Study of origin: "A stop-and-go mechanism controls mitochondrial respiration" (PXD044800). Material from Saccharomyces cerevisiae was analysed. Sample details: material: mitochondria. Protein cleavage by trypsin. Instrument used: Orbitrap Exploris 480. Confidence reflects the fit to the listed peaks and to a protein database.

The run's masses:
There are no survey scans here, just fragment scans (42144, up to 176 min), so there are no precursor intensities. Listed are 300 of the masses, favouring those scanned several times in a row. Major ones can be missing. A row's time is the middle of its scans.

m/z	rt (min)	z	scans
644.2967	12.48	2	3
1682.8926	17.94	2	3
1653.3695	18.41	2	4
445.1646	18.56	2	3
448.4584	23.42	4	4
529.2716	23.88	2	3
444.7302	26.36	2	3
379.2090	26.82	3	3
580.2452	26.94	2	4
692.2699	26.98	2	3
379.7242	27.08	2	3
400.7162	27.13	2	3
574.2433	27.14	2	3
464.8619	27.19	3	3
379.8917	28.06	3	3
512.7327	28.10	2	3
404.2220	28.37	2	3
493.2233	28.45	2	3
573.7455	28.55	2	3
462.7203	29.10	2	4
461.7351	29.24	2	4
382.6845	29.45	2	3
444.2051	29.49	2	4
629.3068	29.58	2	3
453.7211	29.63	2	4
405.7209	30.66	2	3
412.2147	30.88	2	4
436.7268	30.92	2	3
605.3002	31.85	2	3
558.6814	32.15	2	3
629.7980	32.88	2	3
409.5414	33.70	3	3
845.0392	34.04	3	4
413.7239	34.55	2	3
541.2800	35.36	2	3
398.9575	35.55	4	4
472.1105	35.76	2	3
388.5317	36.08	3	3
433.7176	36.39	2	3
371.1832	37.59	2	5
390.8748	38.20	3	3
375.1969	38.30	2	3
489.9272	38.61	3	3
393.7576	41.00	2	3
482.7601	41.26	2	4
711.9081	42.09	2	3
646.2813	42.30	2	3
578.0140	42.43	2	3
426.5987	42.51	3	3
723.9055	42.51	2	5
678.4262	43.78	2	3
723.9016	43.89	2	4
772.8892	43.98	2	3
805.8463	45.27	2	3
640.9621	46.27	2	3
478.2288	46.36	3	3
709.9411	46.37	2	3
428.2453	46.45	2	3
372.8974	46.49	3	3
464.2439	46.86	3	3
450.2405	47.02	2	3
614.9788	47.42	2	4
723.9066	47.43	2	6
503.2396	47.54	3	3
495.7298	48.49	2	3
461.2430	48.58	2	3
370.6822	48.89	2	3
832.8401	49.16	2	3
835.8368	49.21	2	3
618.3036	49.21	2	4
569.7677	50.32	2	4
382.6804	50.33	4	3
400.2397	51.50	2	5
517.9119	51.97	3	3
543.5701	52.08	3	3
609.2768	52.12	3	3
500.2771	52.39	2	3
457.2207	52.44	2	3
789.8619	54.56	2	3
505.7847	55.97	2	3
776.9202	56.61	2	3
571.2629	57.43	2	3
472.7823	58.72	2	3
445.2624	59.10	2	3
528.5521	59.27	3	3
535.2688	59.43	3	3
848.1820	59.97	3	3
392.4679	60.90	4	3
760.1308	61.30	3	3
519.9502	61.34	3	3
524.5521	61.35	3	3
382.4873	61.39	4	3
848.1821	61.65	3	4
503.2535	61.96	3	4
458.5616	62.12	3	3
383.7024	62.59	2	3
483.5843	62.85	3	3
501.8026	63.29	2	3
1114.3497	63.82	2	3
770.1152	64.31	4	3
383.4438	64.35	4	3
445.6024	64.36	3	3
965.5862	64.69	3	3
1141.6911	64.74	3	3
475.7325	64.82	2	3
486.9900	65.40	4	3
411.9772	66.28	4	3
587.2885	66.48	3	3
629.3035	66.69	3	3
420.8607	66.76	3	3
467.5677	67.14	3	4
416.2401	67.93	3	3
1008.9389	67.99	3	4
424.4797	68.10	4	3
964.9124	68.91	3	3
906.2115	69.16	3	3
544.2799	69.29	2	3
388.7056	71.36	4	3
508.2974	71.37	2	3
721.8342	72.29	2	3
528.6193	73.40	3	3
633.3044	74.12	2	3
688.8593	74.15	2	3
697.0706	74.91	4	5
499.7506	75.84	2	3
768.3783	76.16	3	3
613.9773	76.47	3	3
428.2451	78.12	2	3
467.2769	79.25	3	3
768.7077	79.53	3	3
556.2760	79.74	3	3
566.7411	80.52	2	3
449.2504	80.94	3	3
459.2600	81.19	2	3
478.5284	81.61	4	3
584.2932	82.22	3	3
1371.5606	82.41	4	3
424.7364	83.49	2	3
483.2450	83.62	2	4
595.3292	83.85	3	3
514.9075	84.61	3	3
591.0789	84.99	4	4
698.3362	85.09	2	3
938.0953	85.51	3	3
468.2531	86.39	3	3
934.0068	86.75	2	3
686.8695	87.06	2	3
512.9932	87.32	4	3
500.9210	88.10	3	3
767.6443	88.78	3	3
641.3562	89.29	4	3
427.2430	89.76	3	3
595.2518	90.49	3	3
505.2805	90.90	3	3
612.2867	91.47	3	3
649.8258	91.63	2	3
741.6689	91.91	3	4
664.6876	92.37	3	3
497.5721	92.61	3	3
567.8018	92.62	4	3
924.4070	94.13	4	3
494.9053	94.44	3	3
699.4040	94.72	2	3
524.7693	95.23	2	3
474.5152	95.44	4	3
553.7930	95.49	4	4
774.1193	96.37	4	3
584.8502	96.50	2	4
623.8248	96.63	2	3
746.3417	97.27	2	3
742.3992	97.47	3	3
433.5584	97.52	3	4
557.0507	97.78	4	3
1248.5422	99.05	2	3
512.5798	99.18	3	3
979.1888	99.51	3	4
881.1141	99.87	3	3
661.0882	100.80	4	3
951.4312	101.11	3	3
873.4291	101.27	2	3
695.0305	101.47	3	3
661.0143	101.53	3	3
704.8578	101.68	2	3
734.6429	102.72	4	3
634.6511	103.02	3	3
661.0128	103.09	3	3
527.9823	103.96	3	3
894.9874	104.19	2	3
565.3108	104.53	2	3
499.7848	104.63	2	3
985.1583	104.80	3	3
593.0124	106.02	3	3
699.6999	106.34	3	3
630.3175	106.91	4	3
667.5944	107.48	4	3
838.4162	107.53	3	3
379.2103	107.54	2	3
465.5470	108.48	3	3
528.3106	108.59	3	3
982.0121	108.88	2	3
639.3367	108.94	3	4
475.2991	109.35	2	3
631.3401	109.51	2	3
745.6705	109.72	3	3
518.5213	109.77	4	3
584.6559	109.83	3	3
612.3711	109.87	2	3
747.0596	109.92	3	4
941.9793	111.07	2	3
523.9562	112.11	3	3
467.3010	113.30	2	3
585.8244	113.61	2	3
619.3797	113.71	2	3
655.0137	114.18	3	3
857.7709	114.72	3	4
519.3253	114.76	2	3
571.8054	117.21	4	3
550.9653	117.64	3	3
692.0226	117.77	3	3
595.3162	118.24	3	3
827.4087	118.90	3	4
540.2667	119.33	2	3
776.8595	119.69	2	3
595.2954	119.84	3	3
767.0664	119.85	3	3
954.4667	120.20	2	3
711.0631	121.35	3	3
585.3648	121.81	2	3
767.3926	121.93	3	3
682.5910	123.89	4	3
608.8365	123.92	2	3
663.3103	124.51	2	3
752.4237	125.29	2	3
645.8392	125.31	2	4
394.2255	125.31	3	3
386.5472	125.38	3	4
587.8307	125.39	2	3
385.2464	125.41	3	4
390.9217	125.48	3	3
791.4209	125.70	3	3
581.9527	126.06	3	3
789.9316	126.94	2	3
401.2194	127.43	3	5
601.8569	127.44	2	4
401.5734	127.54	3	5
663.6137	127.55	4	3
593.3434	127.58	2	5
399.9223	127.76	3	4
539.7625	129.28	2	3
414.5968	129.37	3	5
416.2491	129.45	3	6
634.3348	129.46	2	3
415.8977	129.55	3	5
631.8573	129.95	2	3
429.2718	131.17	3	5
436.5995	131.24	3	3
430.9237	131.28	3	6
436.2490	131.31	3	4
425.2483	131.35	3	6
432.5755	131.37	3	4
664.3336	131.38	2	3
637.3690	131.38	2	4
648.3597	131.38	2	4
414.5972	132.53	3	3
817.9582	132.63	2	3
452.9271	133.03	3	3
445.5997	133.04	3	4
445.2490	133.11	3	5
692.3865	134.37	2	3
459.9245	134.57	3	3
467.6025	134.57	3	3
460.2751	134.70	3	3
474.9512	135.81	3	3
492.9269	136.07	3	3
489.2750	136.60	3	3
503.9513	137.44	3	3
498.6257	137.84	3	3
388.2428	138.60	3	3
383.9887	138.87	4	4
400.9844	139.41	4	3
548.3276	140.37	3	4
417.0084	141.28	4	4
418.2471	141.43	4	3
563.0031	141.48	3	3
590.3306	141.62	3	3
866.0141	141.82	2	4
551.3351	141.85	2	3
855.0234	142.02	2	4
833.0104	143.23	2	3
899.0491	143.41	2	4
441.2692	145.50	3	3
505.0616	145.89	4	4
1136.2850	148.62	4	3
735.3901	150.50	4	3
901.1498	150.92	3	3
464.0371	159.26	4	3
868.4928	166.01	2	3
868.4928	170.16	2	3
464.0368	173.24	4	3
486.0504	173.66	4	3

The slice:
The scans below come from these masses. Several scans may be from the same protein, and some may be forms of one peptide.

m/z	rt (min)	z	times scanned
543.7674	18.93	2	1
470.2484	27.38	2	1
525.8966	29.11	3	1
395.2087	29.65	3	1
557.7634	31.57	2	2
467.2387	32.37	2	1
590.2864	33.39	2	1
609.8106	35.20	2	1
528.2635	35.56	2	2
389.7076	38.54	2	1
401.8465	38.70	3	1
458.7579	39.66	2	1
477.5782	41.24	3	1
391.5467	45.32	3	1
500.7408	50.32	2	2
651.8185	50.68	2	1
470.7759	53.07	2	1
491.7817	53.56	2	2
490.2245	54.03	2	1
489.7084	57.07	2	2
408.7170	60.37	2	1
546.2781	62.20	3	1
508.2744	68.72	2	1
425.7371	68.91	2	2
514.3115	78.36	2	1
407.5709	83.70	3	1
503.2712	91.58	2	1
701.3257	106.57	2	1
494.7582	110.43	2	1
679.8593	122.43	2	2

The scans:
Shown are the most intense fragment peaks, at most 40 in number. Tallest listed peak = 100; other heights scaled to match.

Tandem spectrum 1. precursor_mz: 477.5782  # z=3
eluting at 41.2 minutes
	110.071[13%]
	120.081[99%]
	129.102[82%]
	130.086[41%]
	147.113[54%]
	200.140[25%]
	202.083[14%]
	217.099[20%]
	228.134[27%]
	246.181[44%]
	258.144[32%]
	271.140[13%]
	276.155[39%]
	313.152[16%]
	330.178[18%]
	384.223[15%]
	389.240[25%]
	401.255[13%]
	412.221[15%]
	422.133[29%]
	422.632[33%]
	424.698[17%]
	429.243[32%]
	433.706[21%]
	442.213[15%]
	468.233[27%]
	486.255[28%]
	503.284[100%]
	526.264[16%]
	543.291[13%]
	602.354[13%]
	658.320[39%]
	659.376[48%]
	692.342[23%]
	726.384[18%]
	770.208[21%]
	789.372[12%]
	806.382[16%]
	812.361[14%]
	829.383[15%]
Candidate peptides:
1. KSNVNDNGVNLEK (0.99)
Peak annotations:
* 129.10 = y_1-H2O
* 130.09 = y_1-NH3
* 147.11 = y_1
* 200.14 = internal NL-CO
* 202.08 = internal SN
* 228.13 = internal NL
* 258.14 = y_2-H2O
* 271.14 = internal NGV
* 276.16 = y_2
* 313.15 = b_3-NH3
* 330.18 = b_3
* 384.22 = internal GVNL
* 389.24 = y_3
* 401.26 = a_4
* 412.22 = b_4-NH3
* 429.24 = b_4
* 486.26 = y_4-NH3
* 503.28 = y_4
* 526.26 = b_5-NH3
* 543.29 = b_5
* 602.35 = y_5
* 658.32 = b_6
* 659.38 = y_6
* 812.36 = b_8-NH3
* 829.38 = b_8

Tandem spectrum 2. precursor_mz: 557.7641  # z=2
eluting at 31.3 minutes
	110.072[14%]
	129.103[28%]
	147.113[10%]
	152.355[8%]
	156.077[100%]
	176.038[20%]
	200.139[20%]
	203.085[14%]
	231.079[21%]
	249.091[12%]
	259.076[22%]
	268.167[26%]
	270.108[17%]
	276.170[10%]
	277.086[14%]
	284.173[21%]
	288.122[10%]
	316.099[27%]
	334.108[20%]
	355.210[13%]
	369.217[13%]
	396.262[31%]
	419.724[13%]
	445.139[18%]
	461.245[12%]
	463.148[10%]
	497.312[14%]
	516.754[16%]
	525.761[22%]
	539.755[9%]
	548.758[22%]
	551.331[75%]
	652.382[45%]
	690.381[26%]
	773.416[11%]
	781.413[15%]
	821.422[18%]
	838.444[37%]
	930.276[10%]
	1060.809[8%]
Candidate peptides:
1. [Formyl]-M[Oxidation]TGETPVAKH (0.90)
Peak annotations:
* 110.07 = Imm-H
* 156.08 = y_1
* 176.04 = b_1
* 200.14 = internal AK
* 249.09 = a_2
* 259.08 = b_2-H2O
* 268.17 = internal PVA
* 270.11 = b_3-CH4SO
* 276.17 = y_5^2
* 277.09 = b_2
* 284.17 = y_2
* 288.12 = internal TGE
* 316.10 = b_3-H2O
* 334.11 = b_3
* 355.21 = y_3
* 369.22 = internal TPVA
* 396.26 = internal PVAK
* 419.72 = y_8^2
* 445.14 = b_4-H2O
* 461.25 = y_9-H2O^2
* 463.15 = b_4
* 548.76 = precursor-H2O^2
* 551.33 = y_5
* 652.38 = y_6
* 781.41 = y_7
* 821.42 = y_8-NH3
* 838.44 = y_8

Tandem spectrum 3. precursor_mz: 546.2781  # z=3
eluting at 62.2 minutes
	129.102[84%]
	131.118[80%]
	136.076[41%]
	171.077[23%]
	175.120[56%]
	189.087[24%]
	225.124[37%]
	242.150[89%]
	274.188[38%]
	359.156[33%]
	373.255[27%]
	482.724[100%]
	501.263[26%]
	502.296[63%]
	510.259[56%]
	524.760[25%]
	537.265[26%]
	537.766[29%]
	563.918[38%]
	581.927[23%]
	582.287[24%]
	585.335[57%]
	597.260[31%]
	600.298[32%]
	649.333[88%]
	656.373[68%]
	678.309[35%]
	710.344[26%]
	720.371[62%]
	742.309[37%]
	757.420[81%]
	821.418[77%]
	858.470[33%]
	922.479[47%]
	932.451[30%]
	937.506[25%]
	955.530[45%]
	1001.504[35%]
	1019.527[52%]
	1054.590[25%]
Candidate peptides:
1. LQTSSTPTTAM[Oxidation]EVVR (0.99)
Peak annotations:
* 171.08 = internal TS-H2O
* 175.12 = y_1
* 189.09 = internal TS
* 225.12 = b_2-NH3
* 242.15 = b_2
* 274.19 = y_2
* 373.26 = y_3
* 501.26 = y_9-H2O^2
* 502.30 = y_4
* 510.26 = y_9^2
* 585.34 = y_5-CH4SO
* 600.30 = b_6-H2O
* 649.33 = y_5
* 656.37 = y_6-CH4SO
* 720.37 = y_6
* 757.42 = y_7-CH4SO
* 821.42 = y_7
* 858.47 = y_8-CH4SO
* 922.48 = y_8
* 1001.50 = y_9-H2O
* 1019.53 = y_9

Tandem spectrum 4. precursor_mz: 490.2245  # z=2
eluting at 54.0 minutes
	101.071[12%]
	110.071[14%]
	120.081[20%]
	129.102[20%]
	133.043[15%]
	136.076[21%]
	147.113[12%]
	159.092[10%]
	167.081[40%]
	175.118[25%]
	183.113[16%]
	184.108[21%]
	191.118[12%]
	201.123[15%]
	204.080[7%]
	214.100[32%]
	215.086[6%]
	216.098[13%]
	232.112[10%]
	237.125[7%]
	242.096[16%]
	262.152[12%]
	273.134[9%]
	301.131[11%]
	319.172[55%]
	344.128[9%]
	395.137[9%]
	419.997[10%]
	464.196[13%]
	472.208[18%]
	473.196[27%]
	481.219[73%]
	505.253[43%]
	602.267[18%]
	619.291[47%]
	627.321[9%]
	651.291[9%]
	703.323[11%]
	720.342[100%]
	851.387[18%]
Candidate peptides:
1. QMTNWGSR (0.99)
Peak annotations:
* 101.07 = a_1
* 159.09 = Imm-W
* 175.12 = y_1
* 216.10 = internal TN
* 232.11 = a_2
* 242.10 = b_2-H2O
* 262.15 = y_2
* 273.13 = internal NW-CO
* 301.13 = internal NW
* 319.17 = y_3
* 344.13 = b_3-NH3
* 481.22 = precursor-H2O^2
* 505.25 = y_4
* 602.27 = y_5-NH3
* 619.29 = y_5
* 703.32 = y_6-NH3
* 720.34 = y_6
* 851.39 = y_7

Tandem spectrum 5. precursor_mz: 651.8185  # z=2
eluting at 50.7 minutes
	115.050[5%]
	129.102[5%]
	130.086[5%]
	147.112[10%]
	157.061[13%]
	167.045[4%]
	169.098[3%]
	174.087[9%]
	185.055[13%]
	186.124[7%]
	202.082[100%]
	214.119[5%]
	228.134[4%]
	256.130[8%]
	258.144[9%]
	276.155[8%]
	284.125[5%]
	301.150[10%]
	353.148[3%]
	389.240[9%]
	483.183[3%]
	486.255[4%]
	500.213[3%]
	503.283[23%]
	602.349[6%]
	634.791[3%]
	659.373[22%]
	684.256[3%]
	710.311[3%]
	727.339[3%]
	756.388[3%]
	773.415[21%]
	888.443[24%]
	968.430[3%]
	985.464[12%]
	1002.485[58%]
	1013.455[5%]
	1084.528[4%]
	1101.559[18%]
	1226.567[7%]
Against scan 1, this peptide measures about 128.09 Da lighter. The peaks in common include that scan's y_1, y_2, y_3, y_4, y_5 and y_6. Shifted by that mass: scan 1's b_3 to 202.08 (b_2 here), b_4 to 301.15 (b_3 here).
Candidate peptides:
1. SNVNDNGVNLEK (0.99)
Peak annotations:
* 129.10 = y_1-H2O
* 130.09 = y_1-NH3
* 147.11 = y_1
* 174.09 = a_2
* 185.06 = b_2-NH3
* 186.12 = internal NV-CO
* 202.08 = b_2
* 214.12 = internal NV
* 228.13 = internal NL
* 258.14 = y_2-H2O
* 276.16 = y_2
* 284.13 = b_3-NH3
* 301.15 = b_3
* 389.24 = y_3
* 486.26 = y_4-NH3
* 503.28 = y_4
* 602.35 = y_5
* 659.37 = y_6
* 684.26 = b_7-NH3
* 756.39 = y_7-NH3
* 773.42 = y_7
* 888.44 = y_8
* 985.46 = y_9-NH3
* 1002.49 = y_9
* 1084.53 = y_10-NH3
* 1101.56 = y_10

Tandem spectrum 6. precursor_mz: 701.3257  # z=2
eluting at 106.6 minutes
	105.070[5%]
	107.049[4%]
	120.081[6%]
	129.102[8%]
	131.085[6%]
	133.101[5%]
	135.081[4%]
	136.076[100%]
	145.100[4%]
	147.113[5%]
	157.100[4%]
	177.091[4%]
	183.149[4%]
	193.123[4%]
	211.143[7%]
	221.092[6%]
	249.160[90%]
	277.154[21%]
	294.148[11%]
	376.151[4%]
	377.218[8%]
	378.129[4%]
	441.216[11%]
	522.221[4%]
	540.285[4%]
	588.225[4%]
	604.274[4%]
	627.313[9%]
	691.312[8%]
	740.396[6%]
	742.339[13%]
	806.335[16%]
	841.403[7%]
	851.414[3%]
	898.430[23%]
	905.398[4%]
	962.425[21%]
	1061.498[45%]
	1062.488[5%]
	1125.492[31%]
Candidate peptides:
1. YIYGVDSYFM[Oxidation]K (0.99)
Peak annotations:
* 120.08 = Imm-F
* 129.10 = y_1-H2O
* 136.08 = Imm-Y
* 147.11 = y_1
* 221.09 = internal YG
* 249.16 = a_2
* 277.15 = b_2
* 294.15 = y_2
* 377.22 = y_3-CH4SO
* 441.22 = y_3
* 604.27 = y_4
* 627.31 = y_5-CH4SO
* 691.31 = y_5
* 742.34 = y_6-CH4SO
* 806.34 = y_6
* 841.40 = y_7-CH4SO
* 898.43 = y_8-CH4SO
* 905.40 = y_7
* 962.43 = y_8
* 1061.50 = y_9-CH4SO
* 1125.49 = y_9

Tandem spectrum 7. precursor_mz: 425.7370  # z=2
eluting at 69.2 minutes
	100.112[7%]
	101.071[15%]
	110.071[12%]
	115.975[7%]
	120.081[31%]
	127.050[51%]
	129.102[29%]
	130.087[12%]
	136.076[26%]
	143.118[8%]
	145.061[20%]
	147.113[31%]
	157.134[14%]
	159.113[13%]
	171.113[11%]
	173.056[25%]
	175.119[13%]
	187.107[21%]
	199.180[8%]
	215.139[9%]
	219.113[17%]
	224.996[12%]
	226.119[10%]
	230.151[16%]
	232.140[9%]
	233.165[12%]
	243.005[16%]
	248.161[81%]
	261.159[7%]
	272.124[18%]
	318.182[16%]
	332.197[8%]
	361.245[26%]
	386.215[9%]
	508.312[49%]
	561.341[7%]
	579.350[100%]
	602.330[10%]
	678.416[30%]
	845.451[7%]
Candidate peptides:
1. GDVAFITK (0.99)
Peak annotations:
* 120.08 = Imm-F
* 129.10 = y_1-H2O
* 130.09 = y_1-NH3
* 143.12 = internal VA-CO
* 145.06 = a_2
* 147.11 = y_1
* 171.11 = internal VA
* 173.06 = b_2
* 215.14 = internal IT
* 219.11 = internal AF
* 230.15 = y_2-H2O
* 233.17 = internal FI-CO
* 248.16 = y_2
* 261.16 = internal FI
* 272.12 = b_3
* 318.18 = internal VAF
* 332.20 = internal AFI
* 361.25 = y_3
* 508.31 = y_4
* 561.34 = y_5-H2O
* 579.35 = y_5
* 678.42 = y_6

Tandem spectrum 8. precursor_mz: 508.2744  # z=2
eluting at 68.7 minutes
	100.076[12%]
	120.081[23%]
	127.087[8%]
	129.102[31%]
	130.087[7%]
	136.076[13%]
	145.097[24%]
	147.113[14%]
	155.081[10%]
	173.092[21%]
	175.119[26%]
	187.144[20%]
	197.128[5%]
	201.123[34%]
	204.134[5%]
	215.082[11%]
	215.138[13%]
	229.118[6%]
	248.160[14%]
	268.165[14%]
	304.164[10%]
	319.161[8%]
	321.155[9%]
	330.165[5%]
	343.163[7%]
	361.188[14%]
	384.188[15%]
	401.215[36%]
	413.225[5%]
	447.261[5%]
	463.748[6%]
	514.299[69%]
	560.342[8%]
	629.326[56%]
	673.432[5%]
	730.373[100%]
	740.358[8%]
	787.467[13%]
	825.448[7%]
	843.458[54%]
Candidate peptides:
1. ATLTDLPER (0.99)
Peak annotations:
* 145.10 = a_2
* 155.08 = b_2-H2O
* 173.09 = b_2
* 175.12 = y_1
* 187.14 = internal TL-CO
* 197.13 = internal TL-H2O
* 201.12 = internal DL-CO
* 215.14 = internal TL
* 229.12 = internal DL
* 268.17 = b_3-H2O
* 304.16 = y_2
* 330.17 = internal LTD
* 384.19 = y_3-NH3
* 401.22 = y_3
* 413.23 = y_7-H2O^2
* 463.75 = y_8-H2O^2
* 514.30 = y_4
* 629.33 = y_5
* 730.37 = y_6
* 825.45 = y_7-H2O
* 843.46 = y_7

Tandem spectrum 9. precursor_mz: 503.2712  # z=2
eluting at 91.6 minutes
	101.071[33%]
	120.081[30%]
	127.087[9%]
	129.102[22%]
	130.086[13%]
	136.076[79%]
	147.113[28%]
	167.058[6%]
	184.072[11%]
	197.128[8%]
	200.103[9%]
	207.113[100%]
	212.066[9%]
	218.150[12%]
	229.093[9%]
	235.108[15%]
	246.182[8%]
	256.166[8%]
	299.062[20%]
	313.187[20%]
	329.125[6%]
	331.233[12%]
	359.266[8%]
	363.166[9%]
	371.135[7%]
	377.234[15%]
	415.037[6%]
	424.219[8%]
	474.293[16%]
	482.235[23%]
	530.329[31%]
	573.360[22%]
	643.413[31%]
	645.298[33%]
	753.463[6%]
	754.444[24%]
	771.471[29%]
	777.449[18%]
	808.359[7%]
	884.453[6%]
Candidate peptides:
1. NNGFVDLVK (0.99)
Peak annotations:
* 120.08 = Imm-F
* 129.10 = y_1-H2O
* 130.09 = y_1-NH3
* 147.11 = y_1
* 212.07 = b_2-NH3
* 229.09 = b_2
* 246.18 = y_2
* 359.27 = y_3
* 474.29 = y_4
* 573.36 = y_5
* 777.45 = y_7

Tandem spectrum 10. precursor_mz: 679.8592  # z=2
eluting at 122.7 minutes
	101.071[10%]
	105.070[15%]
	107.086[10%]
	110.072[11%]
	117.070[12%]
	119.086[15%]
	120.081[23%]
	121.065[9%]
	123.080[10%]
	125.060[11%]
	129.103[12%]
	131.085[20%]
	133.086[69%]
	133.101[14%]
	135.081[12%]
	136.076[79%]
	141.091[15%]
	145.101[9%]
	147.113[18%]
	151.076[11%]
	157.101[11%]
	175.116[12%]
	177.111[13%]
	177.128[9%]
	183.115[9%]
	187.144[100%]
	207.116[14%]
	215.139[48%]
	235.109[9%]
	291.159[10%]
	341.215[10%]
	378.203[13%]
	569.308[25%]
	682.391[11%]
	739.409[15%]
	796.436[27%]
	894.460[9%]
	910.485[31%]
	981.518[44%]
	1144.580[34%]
Candidate peptides:
1. TLYANGGIGAFFK (0.99)
Peak annotations:
* 120.08 = Imm-F
* 129.10 = y_1-H2O
* 136.08 = Imm-Y
* 147.11 = y_1
* 187.14 = a_2
* 215.14 = b_2
* 235.11 = internal YA
* 378.20 = b_3
* 569.31 = y_5
* 682.39 = y_6
* 739.41 = y_7
* 796.44 = y_8
* 910.49 = y_9
* 981.52 = y_10
* 1144.58 = y_11

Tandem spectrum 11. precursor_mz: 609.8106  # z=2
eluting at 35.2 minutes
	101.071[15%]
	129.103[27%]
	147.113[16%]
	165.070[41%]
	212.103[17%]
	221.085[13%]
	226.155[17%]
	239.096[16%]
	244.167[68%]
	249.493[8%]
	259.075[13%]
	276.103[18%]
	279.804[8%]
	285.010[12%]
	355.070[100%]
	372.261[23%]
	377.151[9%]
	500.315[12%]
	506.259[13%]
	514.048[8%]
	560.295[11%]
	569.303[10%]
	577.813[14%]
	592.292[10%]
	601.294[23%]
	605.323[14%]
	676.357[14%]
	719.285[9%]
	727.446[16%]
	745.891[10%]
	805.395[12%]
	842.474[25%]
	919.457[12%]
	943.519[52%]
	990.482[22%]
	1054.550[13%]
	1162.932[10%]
Candidate peptides:
1. M[Oxidation]QTDNLQKPK (0.99)
Peak annotations:
* 101.07 = Imm-Q
* 129.10 = y_1-H2O
* 147.11 = y_1
* 212.10 = b_2-CH4SO
* 226.16 = y_2-H2O
* 244.17 = y_2
* 259.08 = b_2-NH3
* 276.10 = b_2
* 372.26 = y_3
* 377.15 = b_3
* 500.32 = y_4
* 577.81 = precursor-CH4SO^2
* 601.29 = precursor-NH3^2
* 727.45 = y_6
* 842.47 = y_7
* 943.52 = y_8
* 1054.55 = y_9-NH3

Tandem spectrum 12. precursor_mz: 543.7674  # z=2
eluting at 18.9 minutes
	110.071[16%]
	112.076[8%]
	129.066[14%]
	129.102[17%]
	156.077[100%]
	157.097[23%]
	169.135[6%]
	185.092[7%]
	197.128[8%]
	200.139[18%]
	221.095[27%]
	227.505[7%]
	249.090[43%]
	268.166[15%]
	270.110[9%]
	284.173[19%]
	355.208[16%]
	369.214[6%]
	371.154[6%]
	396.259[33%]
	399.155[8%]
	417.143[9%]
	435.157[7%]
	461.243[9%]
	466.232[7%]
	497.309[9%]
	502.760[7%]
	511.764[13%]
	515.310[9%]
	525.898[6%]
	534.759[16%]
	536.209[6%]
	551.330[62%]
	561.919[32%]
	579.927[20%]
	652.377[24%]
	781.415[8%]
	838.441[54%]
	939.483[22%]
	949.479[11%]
Against scan 2, the neutral mass is about 27.99 Da lighter. The peaks in common include scan 2's y_1, y_2, y_3, y_5, y_6, y_7 and y_8. Moved by the same mass: that scan's b_2 to 249.09, b_4 to 435.16.
Candidate peptides:
1. M[Oxidation]TGETPVAKH (0.99)
Peak annotations:
* 110.07 = Imm-H
* 156.08 = y_1
* 169.14 = internal PV-CO
* 185.09 = b_2-CH4SO
* 197.13 = internal PV
* 200.14 = internal AK
* 221.10 = a_2
* 249.09 = b_2
* 268.17 = internal PVA
* 284.17 = y_2
* 355.21 = y_3
* 369.21 = internal TPVA
* 371.15 = b_4-CH4SO
* 396.26 = internal PVAK
* 417.14 = b_4-H2O
* 435.16 = b_4
* 461.24 = y_9-H2O^2
* 466.23 = b_9^2
* 511.76 = precursor-CH4SO^2
* 534.76 = precursor-H2O^2
* 551.33 = y_5
* 652.38 = y_6
* 781.42 = y_7
* 838.44 = y_8
* 939.48 = y_9

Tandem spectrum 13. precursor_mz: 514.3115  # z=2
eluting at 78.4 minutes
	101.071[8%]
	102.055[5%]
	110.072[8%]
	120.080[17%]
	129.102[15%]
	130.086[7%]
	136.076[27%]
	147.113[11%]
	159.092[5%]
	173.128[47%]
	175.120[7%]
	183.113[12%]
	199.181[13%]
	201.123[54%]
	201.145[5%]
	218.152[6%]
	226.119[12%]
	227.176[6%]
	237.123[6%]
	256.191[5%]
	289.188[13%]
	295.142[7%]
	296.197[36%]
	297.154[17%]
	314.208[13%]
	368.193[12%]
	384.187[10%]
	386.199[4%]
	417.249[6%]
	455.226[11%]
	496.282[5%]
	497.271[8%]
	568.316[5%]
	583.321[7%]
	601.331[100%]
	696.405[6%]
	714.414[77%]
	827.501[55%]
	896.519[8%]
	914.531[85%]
Candidate peptides:
1. ISLLSPQAAK (0.99)
Peak annotations:
* 101.07 = Imm-Q
* 129.10 = y_1-H2O
* 130.09 = y_1-NH3
* 147.11 = y_1
* 173.13 = a_2
* 183.11 = b_2-H2O
* 199.18 = internal LL-CO
* 201.12 = b_2
* 218.15 = y_2
* 226.12 = internal PQ
* 227.18 = internal LL
* 289.19 = y_3
* 296.20 = b_3-H2O
* 297.15 = internal PQA
* 314.21 = b_3
* 368.19 = internal PQAA
* 384.19 = internal SPQA
* 417.25 = y_4
* 497.27 = y_5-NH3
* 583.32 = y_6-H2O
* 601.33 = y_6
* 696.41 = y_7-H2O
* 714.41 = y_7
* 827.50 = y_8
* 896.52 = y_9-H2O
* 914.53 = y_9

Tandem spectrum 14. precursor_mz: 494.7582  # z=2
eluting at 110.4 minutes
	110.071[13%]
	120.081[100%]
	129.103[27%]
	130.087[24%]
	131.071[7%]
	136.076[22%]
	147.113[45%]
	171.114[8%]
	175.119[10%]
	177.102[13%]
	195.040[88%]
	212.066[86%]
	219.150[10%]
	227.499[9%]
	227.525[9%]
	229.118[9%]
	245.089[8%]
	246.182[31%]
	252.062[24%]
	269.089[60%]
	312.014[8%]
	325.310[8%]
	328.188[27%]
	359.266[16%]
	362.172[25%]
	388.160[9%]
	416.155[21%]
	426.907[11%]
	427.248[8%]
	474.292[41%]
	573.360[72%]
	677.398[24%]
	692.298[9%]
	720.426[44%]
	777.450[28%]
Candidate peptides:
1. N[Ammonia-loss]NGFVDLVK (0.35)
2. NN[Ammonia-loss]GFVDLVK (0.35)
The site of the modification is ambiguous.
Peak annotations (best match):
* 120.08 = Imm-F
* 129.10 = y_1-H2O
* 130.09 = y_1-NH3
* 147.11 = y_1
* 195.04 = b_2-NH3
* 212.07 = b_2
* 229.12 = internal DL
* 246.18 = y_2
* 252.06 = b_3-NH3
* 269.09 = b_3
* 328.19 = internal VDL
* 359.27 = y_3
* 362.17 = internal FVD
* 388.16 = a_4
* 416.16 = b_4
* 474.29 = y_4
* 573.36 = y_5
* 720.43 = y_6
* 777.45 = y_7

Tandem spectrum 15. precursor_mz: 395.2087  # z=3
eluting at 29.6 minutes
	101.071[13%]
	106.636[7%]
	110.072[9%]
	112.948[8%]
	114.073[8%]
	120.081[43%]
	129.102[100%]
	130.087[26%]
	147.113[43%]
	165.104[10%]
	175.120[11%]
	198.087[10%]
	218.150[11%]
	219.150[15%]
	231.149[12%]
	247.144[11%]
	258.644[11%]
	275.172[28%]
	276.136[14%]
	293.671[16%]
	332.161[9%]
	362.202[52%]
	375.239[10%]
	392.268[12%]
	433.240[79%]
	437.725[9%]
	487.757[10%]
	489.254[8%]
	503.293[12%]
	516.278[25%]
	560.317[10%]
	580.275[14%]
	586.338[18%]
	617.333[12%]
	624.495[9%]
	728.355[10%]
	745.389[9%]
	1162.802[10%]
Candidate peptides:
1. KVFQTM[Oxidation]ASGAK (0.99)
Peak annotations:
* 101.07 = Imm-Q
* 120.08 = Imm-F
* 129.10 = y_1-H2O
* 130.09 = y_1-NH3
* 147.11 = y_1
* 218.15 = y_2
* 219.15 = internal VF-CO
* 247.14 = internal VF
* 275.17 = y_3
* 276.14 = internal FQ
* 293.67 = b_5-H2O^2
* 332.16 = y_7-H2O^2
* 362.20 = y_4
* 375.24 = b_3
* 433.24 = y_5
* 503.29 = b_4
* 516.28 = y_6-CH4SO
* 580.28 = y_6
* 586.34 = b_5-H2O

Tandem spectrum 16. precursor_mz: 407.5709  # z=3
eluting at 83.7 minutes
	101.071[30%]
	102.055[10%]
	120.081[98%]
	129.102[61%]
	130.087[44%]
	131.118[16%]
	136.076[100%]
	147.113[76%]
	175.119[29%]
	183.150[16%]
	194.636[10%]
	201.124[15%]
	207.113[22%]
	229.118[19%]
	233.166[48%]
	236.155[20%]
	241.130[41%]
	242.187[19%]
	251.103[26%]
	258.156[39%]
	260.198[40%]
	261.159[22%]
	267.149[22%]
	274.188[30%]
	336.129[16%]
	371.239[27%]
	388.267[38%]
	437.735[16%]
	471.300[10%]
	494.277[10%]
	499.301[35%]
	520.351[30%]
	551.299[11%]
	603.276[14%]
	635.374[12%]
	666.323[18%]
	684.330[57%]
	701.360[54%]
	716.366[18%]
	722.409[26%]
Candidate peptides:
1. TRLQSDIFLK (0.99)
Peak annotations:
* 101.07 = Imm-Q
* 120.08 = Imm-F
* 129.10 = y_1-H2O
* 130.09 = y_1-NH3
* 147.11 = y_1
* 201.12 = internal DI-CO
* 229.12 = internal DI
* 233.17 = internal IF-CO
* 241.13 = b_2-NH3
* 242.19 = y_2-H2O
* 258.16 = b_2
* 260.20 = y_2
* 261.16 = internal IF
* 371.24 = b_3
* 499.30 = b_4
* 520.35 = y_4
* 635.37 = y_5
* 684.33 = b_6-NH3
* 701.36 = b_6
* 722.41 = y_6

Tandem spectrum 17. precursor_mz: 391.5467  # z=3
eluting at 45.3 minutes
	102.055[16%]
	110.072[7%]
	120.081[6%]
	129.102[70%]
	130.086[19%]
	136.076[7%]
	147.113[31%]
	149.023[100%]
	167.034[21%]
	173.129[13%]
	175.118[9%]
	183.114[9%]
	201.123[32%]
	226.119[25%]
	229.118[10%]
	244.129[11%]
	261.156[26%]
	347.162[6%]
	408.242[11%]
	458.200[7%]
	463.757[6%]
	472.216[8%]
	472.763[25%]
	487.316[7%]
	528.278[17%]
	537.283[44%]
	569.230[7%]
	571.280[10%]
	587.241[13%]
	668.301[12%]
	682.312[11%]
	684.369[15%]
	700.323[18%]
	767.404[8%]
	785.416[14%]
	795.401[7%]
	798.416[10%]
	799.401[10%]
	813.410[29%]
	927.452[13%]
Candidate peptides:
1. VEEGRDIINK (0.99)
Peak annotations:
* 102.06 = Imm-E
* 129.10 = y_1-H2O
* 130.09 = y_1-NH3
* 147.11 = y_1
* 201.12 = a_2
* 229.12 = b_2
* 244.13 = y_2-NH3
* 261.16 = y_2
* 408.24 = y_7^2
* 458.20 = internal EGRD
* 463.76 = y_8-H2O^2
* 472.22 = internal EEGR
* 472.76 = y_8^2
* 487.32 = y_4
* 528.28 = y_9-H2O^2
* 537.28 = y_9^2
* 571.28 = b_5
* 668.30 = b_6-H2O
* 799.40 = b_7

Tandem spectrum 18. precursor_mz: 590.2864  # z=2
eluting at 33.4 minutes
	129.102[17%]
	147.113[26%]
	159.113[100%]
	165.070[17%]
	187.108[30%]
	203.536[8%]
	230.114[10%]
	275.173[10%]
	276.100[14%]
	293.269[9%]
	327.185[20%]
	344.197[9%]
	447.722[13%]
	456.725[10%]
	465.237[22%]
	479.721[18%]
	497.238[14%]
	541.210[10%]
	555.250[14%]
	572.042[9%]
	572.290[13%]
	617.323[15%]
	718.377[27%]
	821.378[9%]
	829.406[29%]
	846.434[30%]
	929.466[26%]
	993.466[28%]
Candidate peptides:
1. SVM[Oxidation]QTDNLQK (0.99)
Peak annotations:
* 129.10 = y_1-H2O
* 147.11 = y_1
* 159.11 = a_2
* 187.11 = b_2
* 230.11 = internal QT
* 275.17 = y_2
* 276.10 = internal M[Oxidation]Q
* 465.24 = y_8-CH4SO^2
* 497.24 = y_8^2
* 617.32 = y_5
* 718.38 = y_6
* 829.41 = y_7-NH3
* 846.43 = y_7
* 929.47 = y_8-CH4SO
* 993.47 = y_8

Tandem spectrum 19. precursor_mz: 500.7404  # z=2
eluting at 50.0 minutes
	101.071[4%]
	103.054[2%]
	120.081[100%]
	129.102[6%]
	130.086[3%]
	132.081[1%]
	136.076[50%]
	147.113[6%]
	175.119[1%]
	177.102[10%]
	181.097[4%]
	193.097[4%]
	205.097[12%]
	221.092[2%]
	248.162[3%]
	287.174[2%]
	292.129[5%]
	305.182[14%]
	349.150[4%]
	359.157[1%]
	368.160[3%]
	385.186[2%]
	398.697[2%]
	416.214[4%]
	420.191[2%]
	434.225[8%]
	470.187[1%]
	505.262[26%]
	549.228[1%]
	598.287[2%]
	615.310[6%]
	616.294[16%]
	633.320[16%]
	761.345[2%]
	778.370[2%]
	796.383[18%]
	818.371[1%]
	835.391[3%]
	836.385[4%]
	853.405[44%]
Candidate peptides:
1. FGYQAEGTK (0.99)
Peak annotations:
* 101.07 = Imm-Q
* 120.08 = Imm-F
* 129.10 = y_1-H2O
* 130.09 = y_1-NH3
* 136.08 = Imm-Y
* 147.11 = y_1
* 177.10 = a_2
* 193.10 = internal GY-CO
* 205.10 = b_2
* 221.09 = internal GY
* 248.16 = y_2
* 287.17 = y_3-H2O
* 292.13 = internal YQ
* 305.18 = y_3
* 349.15 = internal GYQ
* 359.16 = internal AEGT
* 368.16 = b_3
* 398.70 = y_7^2
* 416.21 = y_4-H2O
* 420.19 = internal GYQA
* 434.23 = y_4
* 505.26 = y_5
* 615.31 = y_6-H2O
* 616.29 = y_6-NH3
* 633.32 = y_6
* 778.37 = y_7-H2O
* 796.38 = y_7
* 835.39 = y_8-H2O
* 836.39 = y_8-NH3
* 853.41 = y_8

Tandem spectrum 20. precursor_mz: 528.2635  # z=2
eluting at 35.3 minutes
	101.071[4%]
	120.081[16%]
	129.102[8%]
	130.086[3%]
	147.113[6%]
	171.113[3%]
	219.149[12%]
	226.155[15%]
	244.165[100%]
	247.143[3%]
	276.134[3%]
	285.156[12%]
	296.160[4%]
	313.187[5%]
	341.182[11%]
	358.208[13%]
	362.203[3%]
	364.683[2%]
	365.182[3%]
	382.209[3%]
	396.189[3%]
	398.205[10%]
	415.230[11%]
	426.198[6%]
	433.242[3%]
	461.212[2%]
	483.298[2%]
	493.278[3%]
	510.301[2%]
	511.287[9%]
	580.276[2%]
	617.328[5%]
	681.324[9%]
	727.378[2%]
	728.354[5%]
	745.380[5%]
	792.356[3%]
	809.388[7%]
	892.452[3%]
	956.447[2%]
Compared with scan 15, this peptide measures about 128.09 Da lighter. Recurring here: that scan's y_1, y_4, y_5 and y_6. Moved by the same mass: scan 15's b_3 to 247.14 (b_2 here).
Candidate peptides:
1. VFQTM[Oxidation]ASGAK (0.99)
Peak annotations:
* 101.07 = Imm-Q
* 120.08 = Imm-F
* 129.10 = y_1-H2O
* 130.09 = y_1-NH3
* 147.11 = y_1
* 219.15 = a_2
* 247.14 = b_2
* 362.20 = y_4
* 396.19 = y_8-H2O^2
* 415.23 = y_5-H2O
* 433.24 = y_5
* 580.28 = y_6
* 617.33 = y_7-CH4SO
* 681.32 = y_7
* 745.38 = y_8-CH4SO
* 792.36 = y_8-NH3
* 809.39 = y_8
* 892.45 = y_9-CH4SO
* 956.45 = y_9

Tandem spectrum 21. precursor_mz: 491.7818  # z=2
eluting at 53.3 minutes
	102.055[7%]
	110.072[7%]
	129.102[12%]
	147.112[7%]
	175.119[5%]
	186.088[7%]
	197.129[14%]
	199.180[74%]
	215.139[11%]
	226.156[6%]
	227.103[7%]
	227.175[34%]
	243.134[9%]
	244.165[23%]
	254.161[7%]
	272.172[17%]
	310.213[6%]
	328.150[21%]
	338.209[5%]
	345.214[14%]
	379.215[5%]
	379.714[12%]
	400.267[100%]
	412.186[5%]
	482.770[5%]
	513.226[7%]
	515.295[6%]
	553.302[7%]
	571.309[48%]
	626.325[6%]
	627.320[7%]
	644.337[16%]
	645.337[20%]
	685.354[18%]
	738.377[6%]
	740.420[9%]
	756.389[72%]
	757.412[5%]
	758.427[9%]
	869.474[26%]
Candidate peptides:
1. LLANPETPK (0.99)
Peak annotations:
* 102.06 = Imm-E
* 129.10 = y_1-H2O
* 147.11 = y_1
* 186.09 = internal AN
* 199.18 = a_2
* 226.16 = y_2-H2O
* 227.10 = internal PE
* 227.18 = b_2
* 244.17 = y_2
* 328.15 = internal PET
* 345.21 = y_3
* 412.19 = internal ANPE
* 553.30 = y_5-H2O
* 571.31 = y_5
* 685.35 = y_6
* 738.38 = y_7-H2O
* 756.39 = y_7
* 869.47 = y_8

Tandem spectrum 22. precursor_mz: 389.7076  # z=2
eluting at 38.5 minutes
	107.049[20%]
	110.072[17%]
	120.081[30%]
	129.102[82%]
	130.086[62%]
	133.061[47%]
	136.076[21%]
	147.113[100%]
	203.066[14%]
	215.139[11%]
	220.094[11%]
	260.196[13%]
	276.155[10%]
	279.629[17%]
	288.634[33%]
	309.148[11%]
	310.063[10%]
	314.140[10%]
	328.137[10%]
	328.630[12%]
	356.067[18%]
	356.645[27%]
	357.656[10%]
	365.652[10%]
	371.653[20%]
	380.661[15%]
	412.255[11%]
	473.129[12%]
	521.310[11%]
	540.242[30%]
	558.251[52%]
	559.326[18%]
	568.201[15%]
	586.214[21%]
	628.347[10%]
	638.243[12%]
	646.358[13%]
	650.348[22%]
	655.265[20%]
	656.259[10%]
Candidate peptides:
1. KPVSFSN (0.95)
Peak annotations:
* 120.08 = Imm-F
* 133.06 = y_1
* 203.07 = y_2-NH3
* 220.09 = y_2
* 412.26 = b_4
* 559.33 = b_5
* 628.35 = b_6-H2O
* 646.36 = b_6

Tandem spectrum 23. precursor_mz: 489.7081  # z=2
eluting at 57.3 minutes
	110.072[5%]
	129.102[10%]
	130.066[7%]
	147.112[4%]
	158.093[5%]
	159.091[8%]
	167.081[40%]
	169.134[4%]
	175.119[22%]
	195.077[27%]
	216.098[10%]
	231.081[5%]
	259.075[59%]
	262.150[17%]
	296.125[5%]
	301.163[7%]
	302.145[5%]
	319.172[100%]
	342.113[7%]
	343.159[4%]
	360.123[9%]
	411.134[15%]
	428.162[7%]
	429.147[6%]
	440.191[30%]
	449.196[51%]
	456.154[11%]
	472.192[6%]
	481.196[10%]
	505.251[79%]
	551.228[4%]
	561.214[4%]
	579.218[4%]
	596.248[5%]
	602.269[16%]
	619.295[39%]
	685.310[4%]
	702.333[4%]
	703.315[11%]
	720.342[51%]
Compared with scan 4, the neutral mass is about 1.03 Da lighter. Shared peaks include that scan's y_1, y_2, y_3, y_4, y_5 and y_6.
Candidate peptides:
1. [Gln->pyro-Glu]-QM[Oxidation]TNWGSR (0.99)
Peak annotations:
* 158.09 = y_1-NH3
* 159.09 = Imm-W
* 175.12 = y_1
* 195.08 = b_2-CH4SO
* 216.10 = internal TN
* 231.08 = a_2
* 259.08 = b_2
* 262.15 = y_2
* 296.13 = b_3-CH4SO
* 301.16 = y_3-H2O
* 302.15 = y_3-NH3
* 319.17 = y_3
* 342.11 = b_3-H2O
* 360.12 = b_3
* 456.15 = b_4-H2O
* 481.20 = precursor-NH3^2
* 505.25 = y_4
* 596.25 = b_5-CH4SO
* 602.27 = y_5-NH3
* 619.30 = y_5
* 702.33 = y_6-H2O
* 703.32 = y_6-NH3
* 720.34 = y_6

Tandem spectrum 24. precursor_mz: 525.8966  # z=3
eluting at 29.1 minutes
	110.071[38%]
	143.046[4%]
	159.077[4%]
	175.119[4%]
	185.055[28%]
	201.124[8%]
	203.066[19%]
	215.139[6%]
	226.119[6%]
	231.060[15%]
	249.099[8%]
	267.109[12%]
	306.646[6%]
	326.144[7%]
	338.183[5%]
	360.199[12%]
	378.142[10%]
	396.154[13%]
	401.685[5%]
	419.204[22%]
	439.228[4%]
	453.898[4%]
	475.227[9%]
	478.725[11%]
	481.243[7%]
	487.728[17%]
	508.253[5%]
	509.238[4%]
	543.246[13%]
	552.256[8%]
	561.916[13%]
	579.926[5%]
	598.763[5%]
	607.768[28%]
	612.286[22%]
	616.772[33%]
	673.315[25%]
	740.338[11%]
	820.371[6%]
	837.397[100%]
Candidate peptides:
1. DDLEEHPQHDNAR (0.99)
Peak annotations:
* 110.07 = Imm-H
* 175.12 = y_1
* 203.07 = a_2
* 226.12 = internal PQ
* 231.06 = b_2
* 249.10 = internal EH-H2O
* 267.11 = internal EH
* 306.65 = y_5^2
* 360.20 = y_3
* 378.14 = internal EEH-H2O
* 396.15 = internal EEH
* 419.20 = y_7^2
* 475.23 = y_4
* 478.73 = y_8-H2O^2
* 487.73 = y_8^2
* 509.24 = internal LEEH
* 543.25 = y_9-H2O^2
* 552.26 = y_9^2
* 607.77 = y_10-H2O^2
* 612.29 = y_5
* 616.77 = y_10^2
* 673.32 = y_11^2
* 740.34 = y_6
* 820.37 = y_7-NH3
* 837.40 = y_7

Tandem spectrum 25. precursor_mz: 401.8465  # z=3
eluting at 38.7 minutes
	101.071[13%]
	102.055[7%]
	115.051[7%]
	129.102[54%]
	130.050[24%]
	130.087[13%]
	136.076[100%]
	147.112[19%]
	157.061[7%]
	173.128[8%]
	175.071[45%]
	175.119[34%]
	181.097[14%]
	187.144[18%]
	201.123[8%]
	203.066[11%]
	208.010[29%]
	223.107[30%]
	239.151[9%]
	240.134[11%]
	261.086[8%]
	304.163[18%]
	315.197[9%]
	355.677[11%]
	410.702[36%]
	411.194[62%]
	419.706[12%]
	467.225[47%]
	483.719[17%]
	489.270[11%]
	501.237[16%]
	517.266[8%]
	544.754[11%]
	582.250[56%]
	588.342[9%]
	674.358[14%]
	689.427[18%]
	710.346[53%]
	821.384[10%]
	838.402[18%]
Candidate peptides:
1. DSYQKDYER (0.99)
Peak annotations:
* 101.07 = Imm-Q
* 102.06 = Imm-E
* 136.08 = Imm-Y
* 175.07 = a_2
* 175.12 = y_1
* 203.07 = b_2
* 304.16 = y_2
* 355.68 = y_5^2
* 410.70 = y_6-H2O^2
* 411.19 = y_6-NH3^2
* 419.71 = y_6^2
* 467.23 = y_3
* 501.24 = y_7^2
* 544.75 = y_8^2
* 582.25 = y_4
* 710.35 = y_5
* 821.38 = y_6-NH3
* 838.40 = y_6

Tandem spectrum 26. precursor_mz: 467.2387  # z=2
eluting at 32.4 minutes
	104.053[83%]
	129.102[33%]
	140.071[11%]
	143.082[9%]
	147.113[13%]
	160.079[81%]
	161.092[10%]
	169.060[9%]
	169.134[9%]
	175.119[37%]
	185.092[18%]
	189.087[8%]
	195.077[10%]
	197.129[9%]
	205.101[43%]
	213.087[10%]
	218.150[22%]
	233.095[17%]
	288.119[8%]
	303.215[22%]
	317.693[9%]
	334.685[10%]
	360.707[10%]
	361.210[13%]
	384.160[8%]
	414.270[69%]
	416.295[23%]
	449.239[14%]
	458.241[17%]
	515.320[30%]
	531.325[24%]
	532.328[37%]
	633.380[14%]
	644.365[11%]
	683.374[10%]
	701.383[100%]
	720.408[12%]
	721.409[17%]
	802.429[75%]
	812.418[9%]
Candidate peptides:
1. MTGETPVAK (0.99)
Peak annotations:
* 104.05 = Imm-M
* 129.10 = y_1-H2O
* 147.11 = y_1
* 169.13 = internal PV-CO
* 197.13 = internal PV
* 205.10 = a_2
* 218.15 = y_2
* 233.10 = b_2
* 288.12 = internal TGE
* 414.27 = y_4
* 515.32 = y_5
* 644.37 = y_6
* 683.37 = y_7-H2O
* 701.38 = y_7
* 802.43 = y_8

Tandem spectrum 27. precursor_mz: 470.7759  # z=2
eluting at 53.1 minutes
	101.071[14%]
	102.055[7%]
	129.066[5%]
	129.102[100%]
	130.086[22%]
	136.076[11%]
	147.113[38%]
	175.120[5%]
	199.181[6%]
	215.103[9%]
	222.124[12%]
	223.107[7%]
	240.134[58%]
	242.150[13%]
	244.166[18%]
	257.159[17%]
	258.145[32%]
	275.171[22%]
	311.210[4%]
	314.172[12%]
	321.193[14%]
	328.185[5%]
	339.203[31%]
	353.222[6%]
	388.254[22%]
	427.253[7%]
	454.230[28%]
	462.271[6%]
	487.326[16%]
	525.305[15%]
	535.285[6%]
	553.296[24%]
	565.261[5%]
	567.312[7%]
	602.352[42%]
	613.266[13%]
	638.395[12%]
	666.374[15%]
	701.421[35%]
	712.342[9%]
Candidate peptides:
1. [Gln->pyro-Glu]-QKVDVIQK (0.99)
Peak annotations:
* 101.07 = Imm-Q
* 129.10 = y_1-H2O
* 130.09 = y_1-NH3
* 147.11 = y_1
* 215.10 = internal VD
* 222.12 = b_2-H2O
* 223.11 = b_2-NH3
* 240.13 = b_2
* 242.15 = internal IQ
* 244.17 = y_4^2
* 257.16 = y_2-H2O
* 258.15 = y_2-NH3
* 275.17 = y_2
* 311.21 = a_3
* 314.17 = internal VDV
* 321.19 = b_3-H2O
* 328.19 = internal DVI
* 339.20 = b_3
* 388.25 = y_3
* 427.25 = internal VDVI
* 454.23 = b_4
* 487.33 = y_4
* 525.31 = a_5
* 535.29 = b_5-H2O
* 553.30 = b_5
* 602.35 = y_5
* 701.42 = y_6

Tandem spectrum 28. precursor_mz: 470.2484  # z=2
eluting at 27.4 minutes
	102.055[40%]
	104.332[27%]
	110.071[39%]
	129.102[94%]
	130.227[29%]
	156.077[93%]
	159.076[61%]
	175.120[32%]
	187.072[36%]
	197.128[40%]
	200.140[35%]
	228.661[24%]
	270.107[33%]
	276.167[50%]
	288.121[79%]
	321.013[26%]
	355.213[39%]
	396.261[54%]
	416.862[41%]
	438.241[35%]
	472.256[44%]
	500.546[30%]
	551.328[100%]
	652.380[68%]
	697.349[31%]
Compared with scan 12, this peptide measures about 147.04 Da lighter. The peaks in common include scan 12's y_1, y_3, y_5 and y_6. Shifted by that mass: that scan's b_4 to 288.12 (b_3 here).
Candidate peptides:
1. TGETPVAKH (0.98)
Peak annotations:
* 102.06 = Imm-E
* 110.07 = Imm-H
* 156.08 = y_1
* 159.08 = b_2
* 187.07 = internal GE
* 197.13 = internal PV
* 200.14 = internal AK
* 270.11 = b_3-H2O
* 276.17 = y_5^2
* 288.12 = b_3
* 355.21 = y_3
* 396.26 = internal PVAK
* 551.33 = y_5
* 652.38 = y_6

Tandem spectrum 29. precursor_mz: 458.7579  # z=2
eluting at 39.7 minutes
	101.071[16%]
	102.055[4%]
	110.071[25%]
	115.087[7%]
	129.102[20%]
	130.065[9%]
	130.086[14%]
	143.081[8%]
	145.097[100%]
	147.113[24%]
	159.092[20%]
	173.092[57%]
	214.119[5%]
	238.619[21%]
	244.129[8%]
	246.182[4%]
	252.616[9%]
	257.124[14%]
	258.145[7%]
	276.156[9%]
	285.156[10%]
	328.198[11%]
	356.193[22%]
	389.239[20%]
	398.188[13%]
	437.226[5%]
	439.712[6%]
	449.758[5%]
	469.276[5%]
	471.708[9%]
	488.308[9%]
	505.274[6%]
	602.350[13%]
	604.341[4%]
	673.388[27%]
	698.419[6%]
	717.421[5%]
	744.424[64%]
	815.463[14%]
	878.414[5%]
Candidate peptides:
1. TAAANVIEK (0.99)
Peak annotations:
* 102.06 = Imm-E
* 115.09 = internal AA-CO
* 129.10 = y_1-H2O
* 130.09 = y_1-NH3
* 143.08 = internal AA
* 145.10 = a_2
* 147.11 = y_1
* 173.09 = b_2
* 214.12 = internal NV
* 244.13 = b_3
* 257.12 = internal AAN
* 258.15 = y_2-H2O
* 276.16 = y_2
* 285.16 = internal ANV
* 356.19 = internal AANV
* 389.24 = y_3
* 449.76 = precursor-H2O^2
* 488.31 = y_4
* 602.35 = y_5
* 673.39 = y_6
* 744.42 = y_7
* 815.46 = y_8

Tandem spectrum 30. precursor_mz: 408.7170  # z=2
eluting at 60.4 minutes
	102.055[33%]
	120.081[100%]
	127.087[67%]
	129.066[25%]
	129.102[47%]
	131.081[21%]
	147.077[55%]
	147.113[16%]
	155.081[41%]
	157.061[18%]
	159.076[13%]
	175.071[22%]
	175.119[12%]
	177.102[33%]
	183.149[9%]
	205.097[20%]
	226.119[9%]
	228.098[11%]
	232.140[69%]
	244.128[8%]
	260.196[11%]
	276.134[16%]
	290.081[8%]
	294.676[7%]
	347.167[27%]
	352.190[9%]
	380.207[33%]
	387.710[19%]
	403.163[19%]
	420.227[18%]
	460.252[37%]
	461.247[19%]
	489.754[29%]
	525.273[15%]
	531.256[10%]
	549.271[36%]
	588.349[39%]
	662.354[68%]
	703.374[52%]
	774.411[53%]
Candidate peptides:
1. GPLEC[Carbamidomethyl]IK (0.99)
Peak annotations:
* 102.06 = Imm-E
* 127.09 = a_2
* 129.10 = y_1-H2O
* 147.11 = y_1
* 155.08 = b_2
* 260.20 = y_2
* 380.21 = y_6^2
* 403.16 = internal LEC[Carbamidomethyl]
* 420.23 = y_3
* 531.26 = y_4-H2O
* 549.27 = y_4
* 662.35 = y_5

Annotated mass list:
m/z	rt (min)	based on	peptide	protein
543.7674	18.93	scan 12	M[Oxidation]TGETPVAKH	YHM2
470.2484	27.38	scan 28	TGETPVAKH	YHM2
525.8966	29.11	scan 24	DDLEEHPQHDNAR	YMC1
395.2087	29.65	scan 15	KVFQTM[Oxidation]ASGAK	NAT2
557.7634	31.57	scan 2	[Formyl]-M[Oxidation]TGETPVAKH	YHM2
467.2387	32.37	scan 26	MTGETPVAK	YHM2
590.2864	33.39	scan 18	SVM[Oxidation]QTDNLQK	YMC1
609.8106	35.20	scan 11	M[Oxidation]QTDNLQKPK	YMC1
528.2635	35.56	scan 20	VFQTM[Oxidation]ASGAK	NAT2
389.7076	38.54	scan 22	KPVSFSN	YHM2
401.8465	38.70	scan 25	DSYQKDYER	TIM18
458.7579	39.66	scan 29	TAAANVIEK	YHM2
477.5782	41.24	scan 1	KSNVNDNGVNLEK	AIM24
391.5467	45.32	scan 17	VEEGRDIINK	LSC2
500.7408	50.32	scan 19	FGYQAEGTK	RIM2
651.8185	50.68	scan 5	SNVNDNGVNLEK	AIM24
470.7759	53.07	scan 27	[Gln->pyro-Glu]-QKVDVIQK	YML6
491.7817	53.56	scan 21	LLANPETPK	COX5B
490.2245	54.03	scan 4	QMTNWGSR	YHM2
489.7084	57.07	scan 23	[Gln->pyro-Glu]-QM[Oxidation]TNWGSR	YHM2
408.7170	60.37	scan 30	GPLEC[Carbamidomethyl]IK	YMC1
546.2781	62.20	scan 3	LQTSSTPTTAM[Oxidation]EVVR	YMC1
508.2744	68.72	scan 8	ATLTDLPER	COX5B
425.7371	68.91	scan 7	GDVAFITK	COX5B
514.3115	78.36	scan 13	ISLLSPQAAK	AIM24
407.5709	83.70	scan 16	TRLQSDIFLK	RIM2
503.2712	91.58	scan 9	NNGFVDLVK	TIM18
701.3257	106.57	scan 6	YIYGVDSYFM[Oxidation]K	AIM24
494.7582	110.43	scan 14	N[Ammonia-loss]NGFVDLVK (only a guess)	TIM18, if the peptide is right
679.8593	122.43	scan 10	TLYANGGIGAFFK	YMC1

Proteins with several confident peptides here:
- Scans 1, 5, 6 and 13: 4 peptides of Altered inheritance of mitochondria protein 24, mitochondrial (AIM24, P47127). These scans cover residues 15-24, 300-310 and 343-355 of its 394 residues.
- Scans 2, 4, 12, 22, 23, 26, 28 and 29: 6 peptides of Citrate/oxoglutarate carrier protein (YHM2, Q04013). These scans cover residues 7-22, 182-189 and 305-314 of its 314 residues.
- Scans 3, 10, 11, 18, 24 and 30: 6 peptides of Mitochondrial glycine transporter YMC1 (YMC1, P32331). These scans cover residues 12-24, 53-67, 162-168, 245-256 and 267-279 of its 307 residues.
- Scans 7, 8 and 21: 3 peptides of Cytochrome c oxidase subunit 5B, mitochondrial (COX5B, P00425). These scans cover residues 26-34, 87-94 and 112-120 of its 151 residues.
- Scans 9 and 25: 2 peptides of Mitochondrial import inner membrane translocase subunit TIM18 (TIM18, Q08749). These scans cover residues 75-83 and 168-176 of its 192 residues. Scan 14 may belong here too.
- Scans 15 and 20: 2 peptides of Putative N-terminal acetyltransferase 2 (NAT2, P37293). These scans cover residues 240-250 of its 288 residues.
- Scans 16 and 19: 2 peptides of Mitochondrial pyrimidine nucleotide transporter RIM2 (RIM2, P38127). These scans cover residues 78-87 and 271-279 of its 377 residues.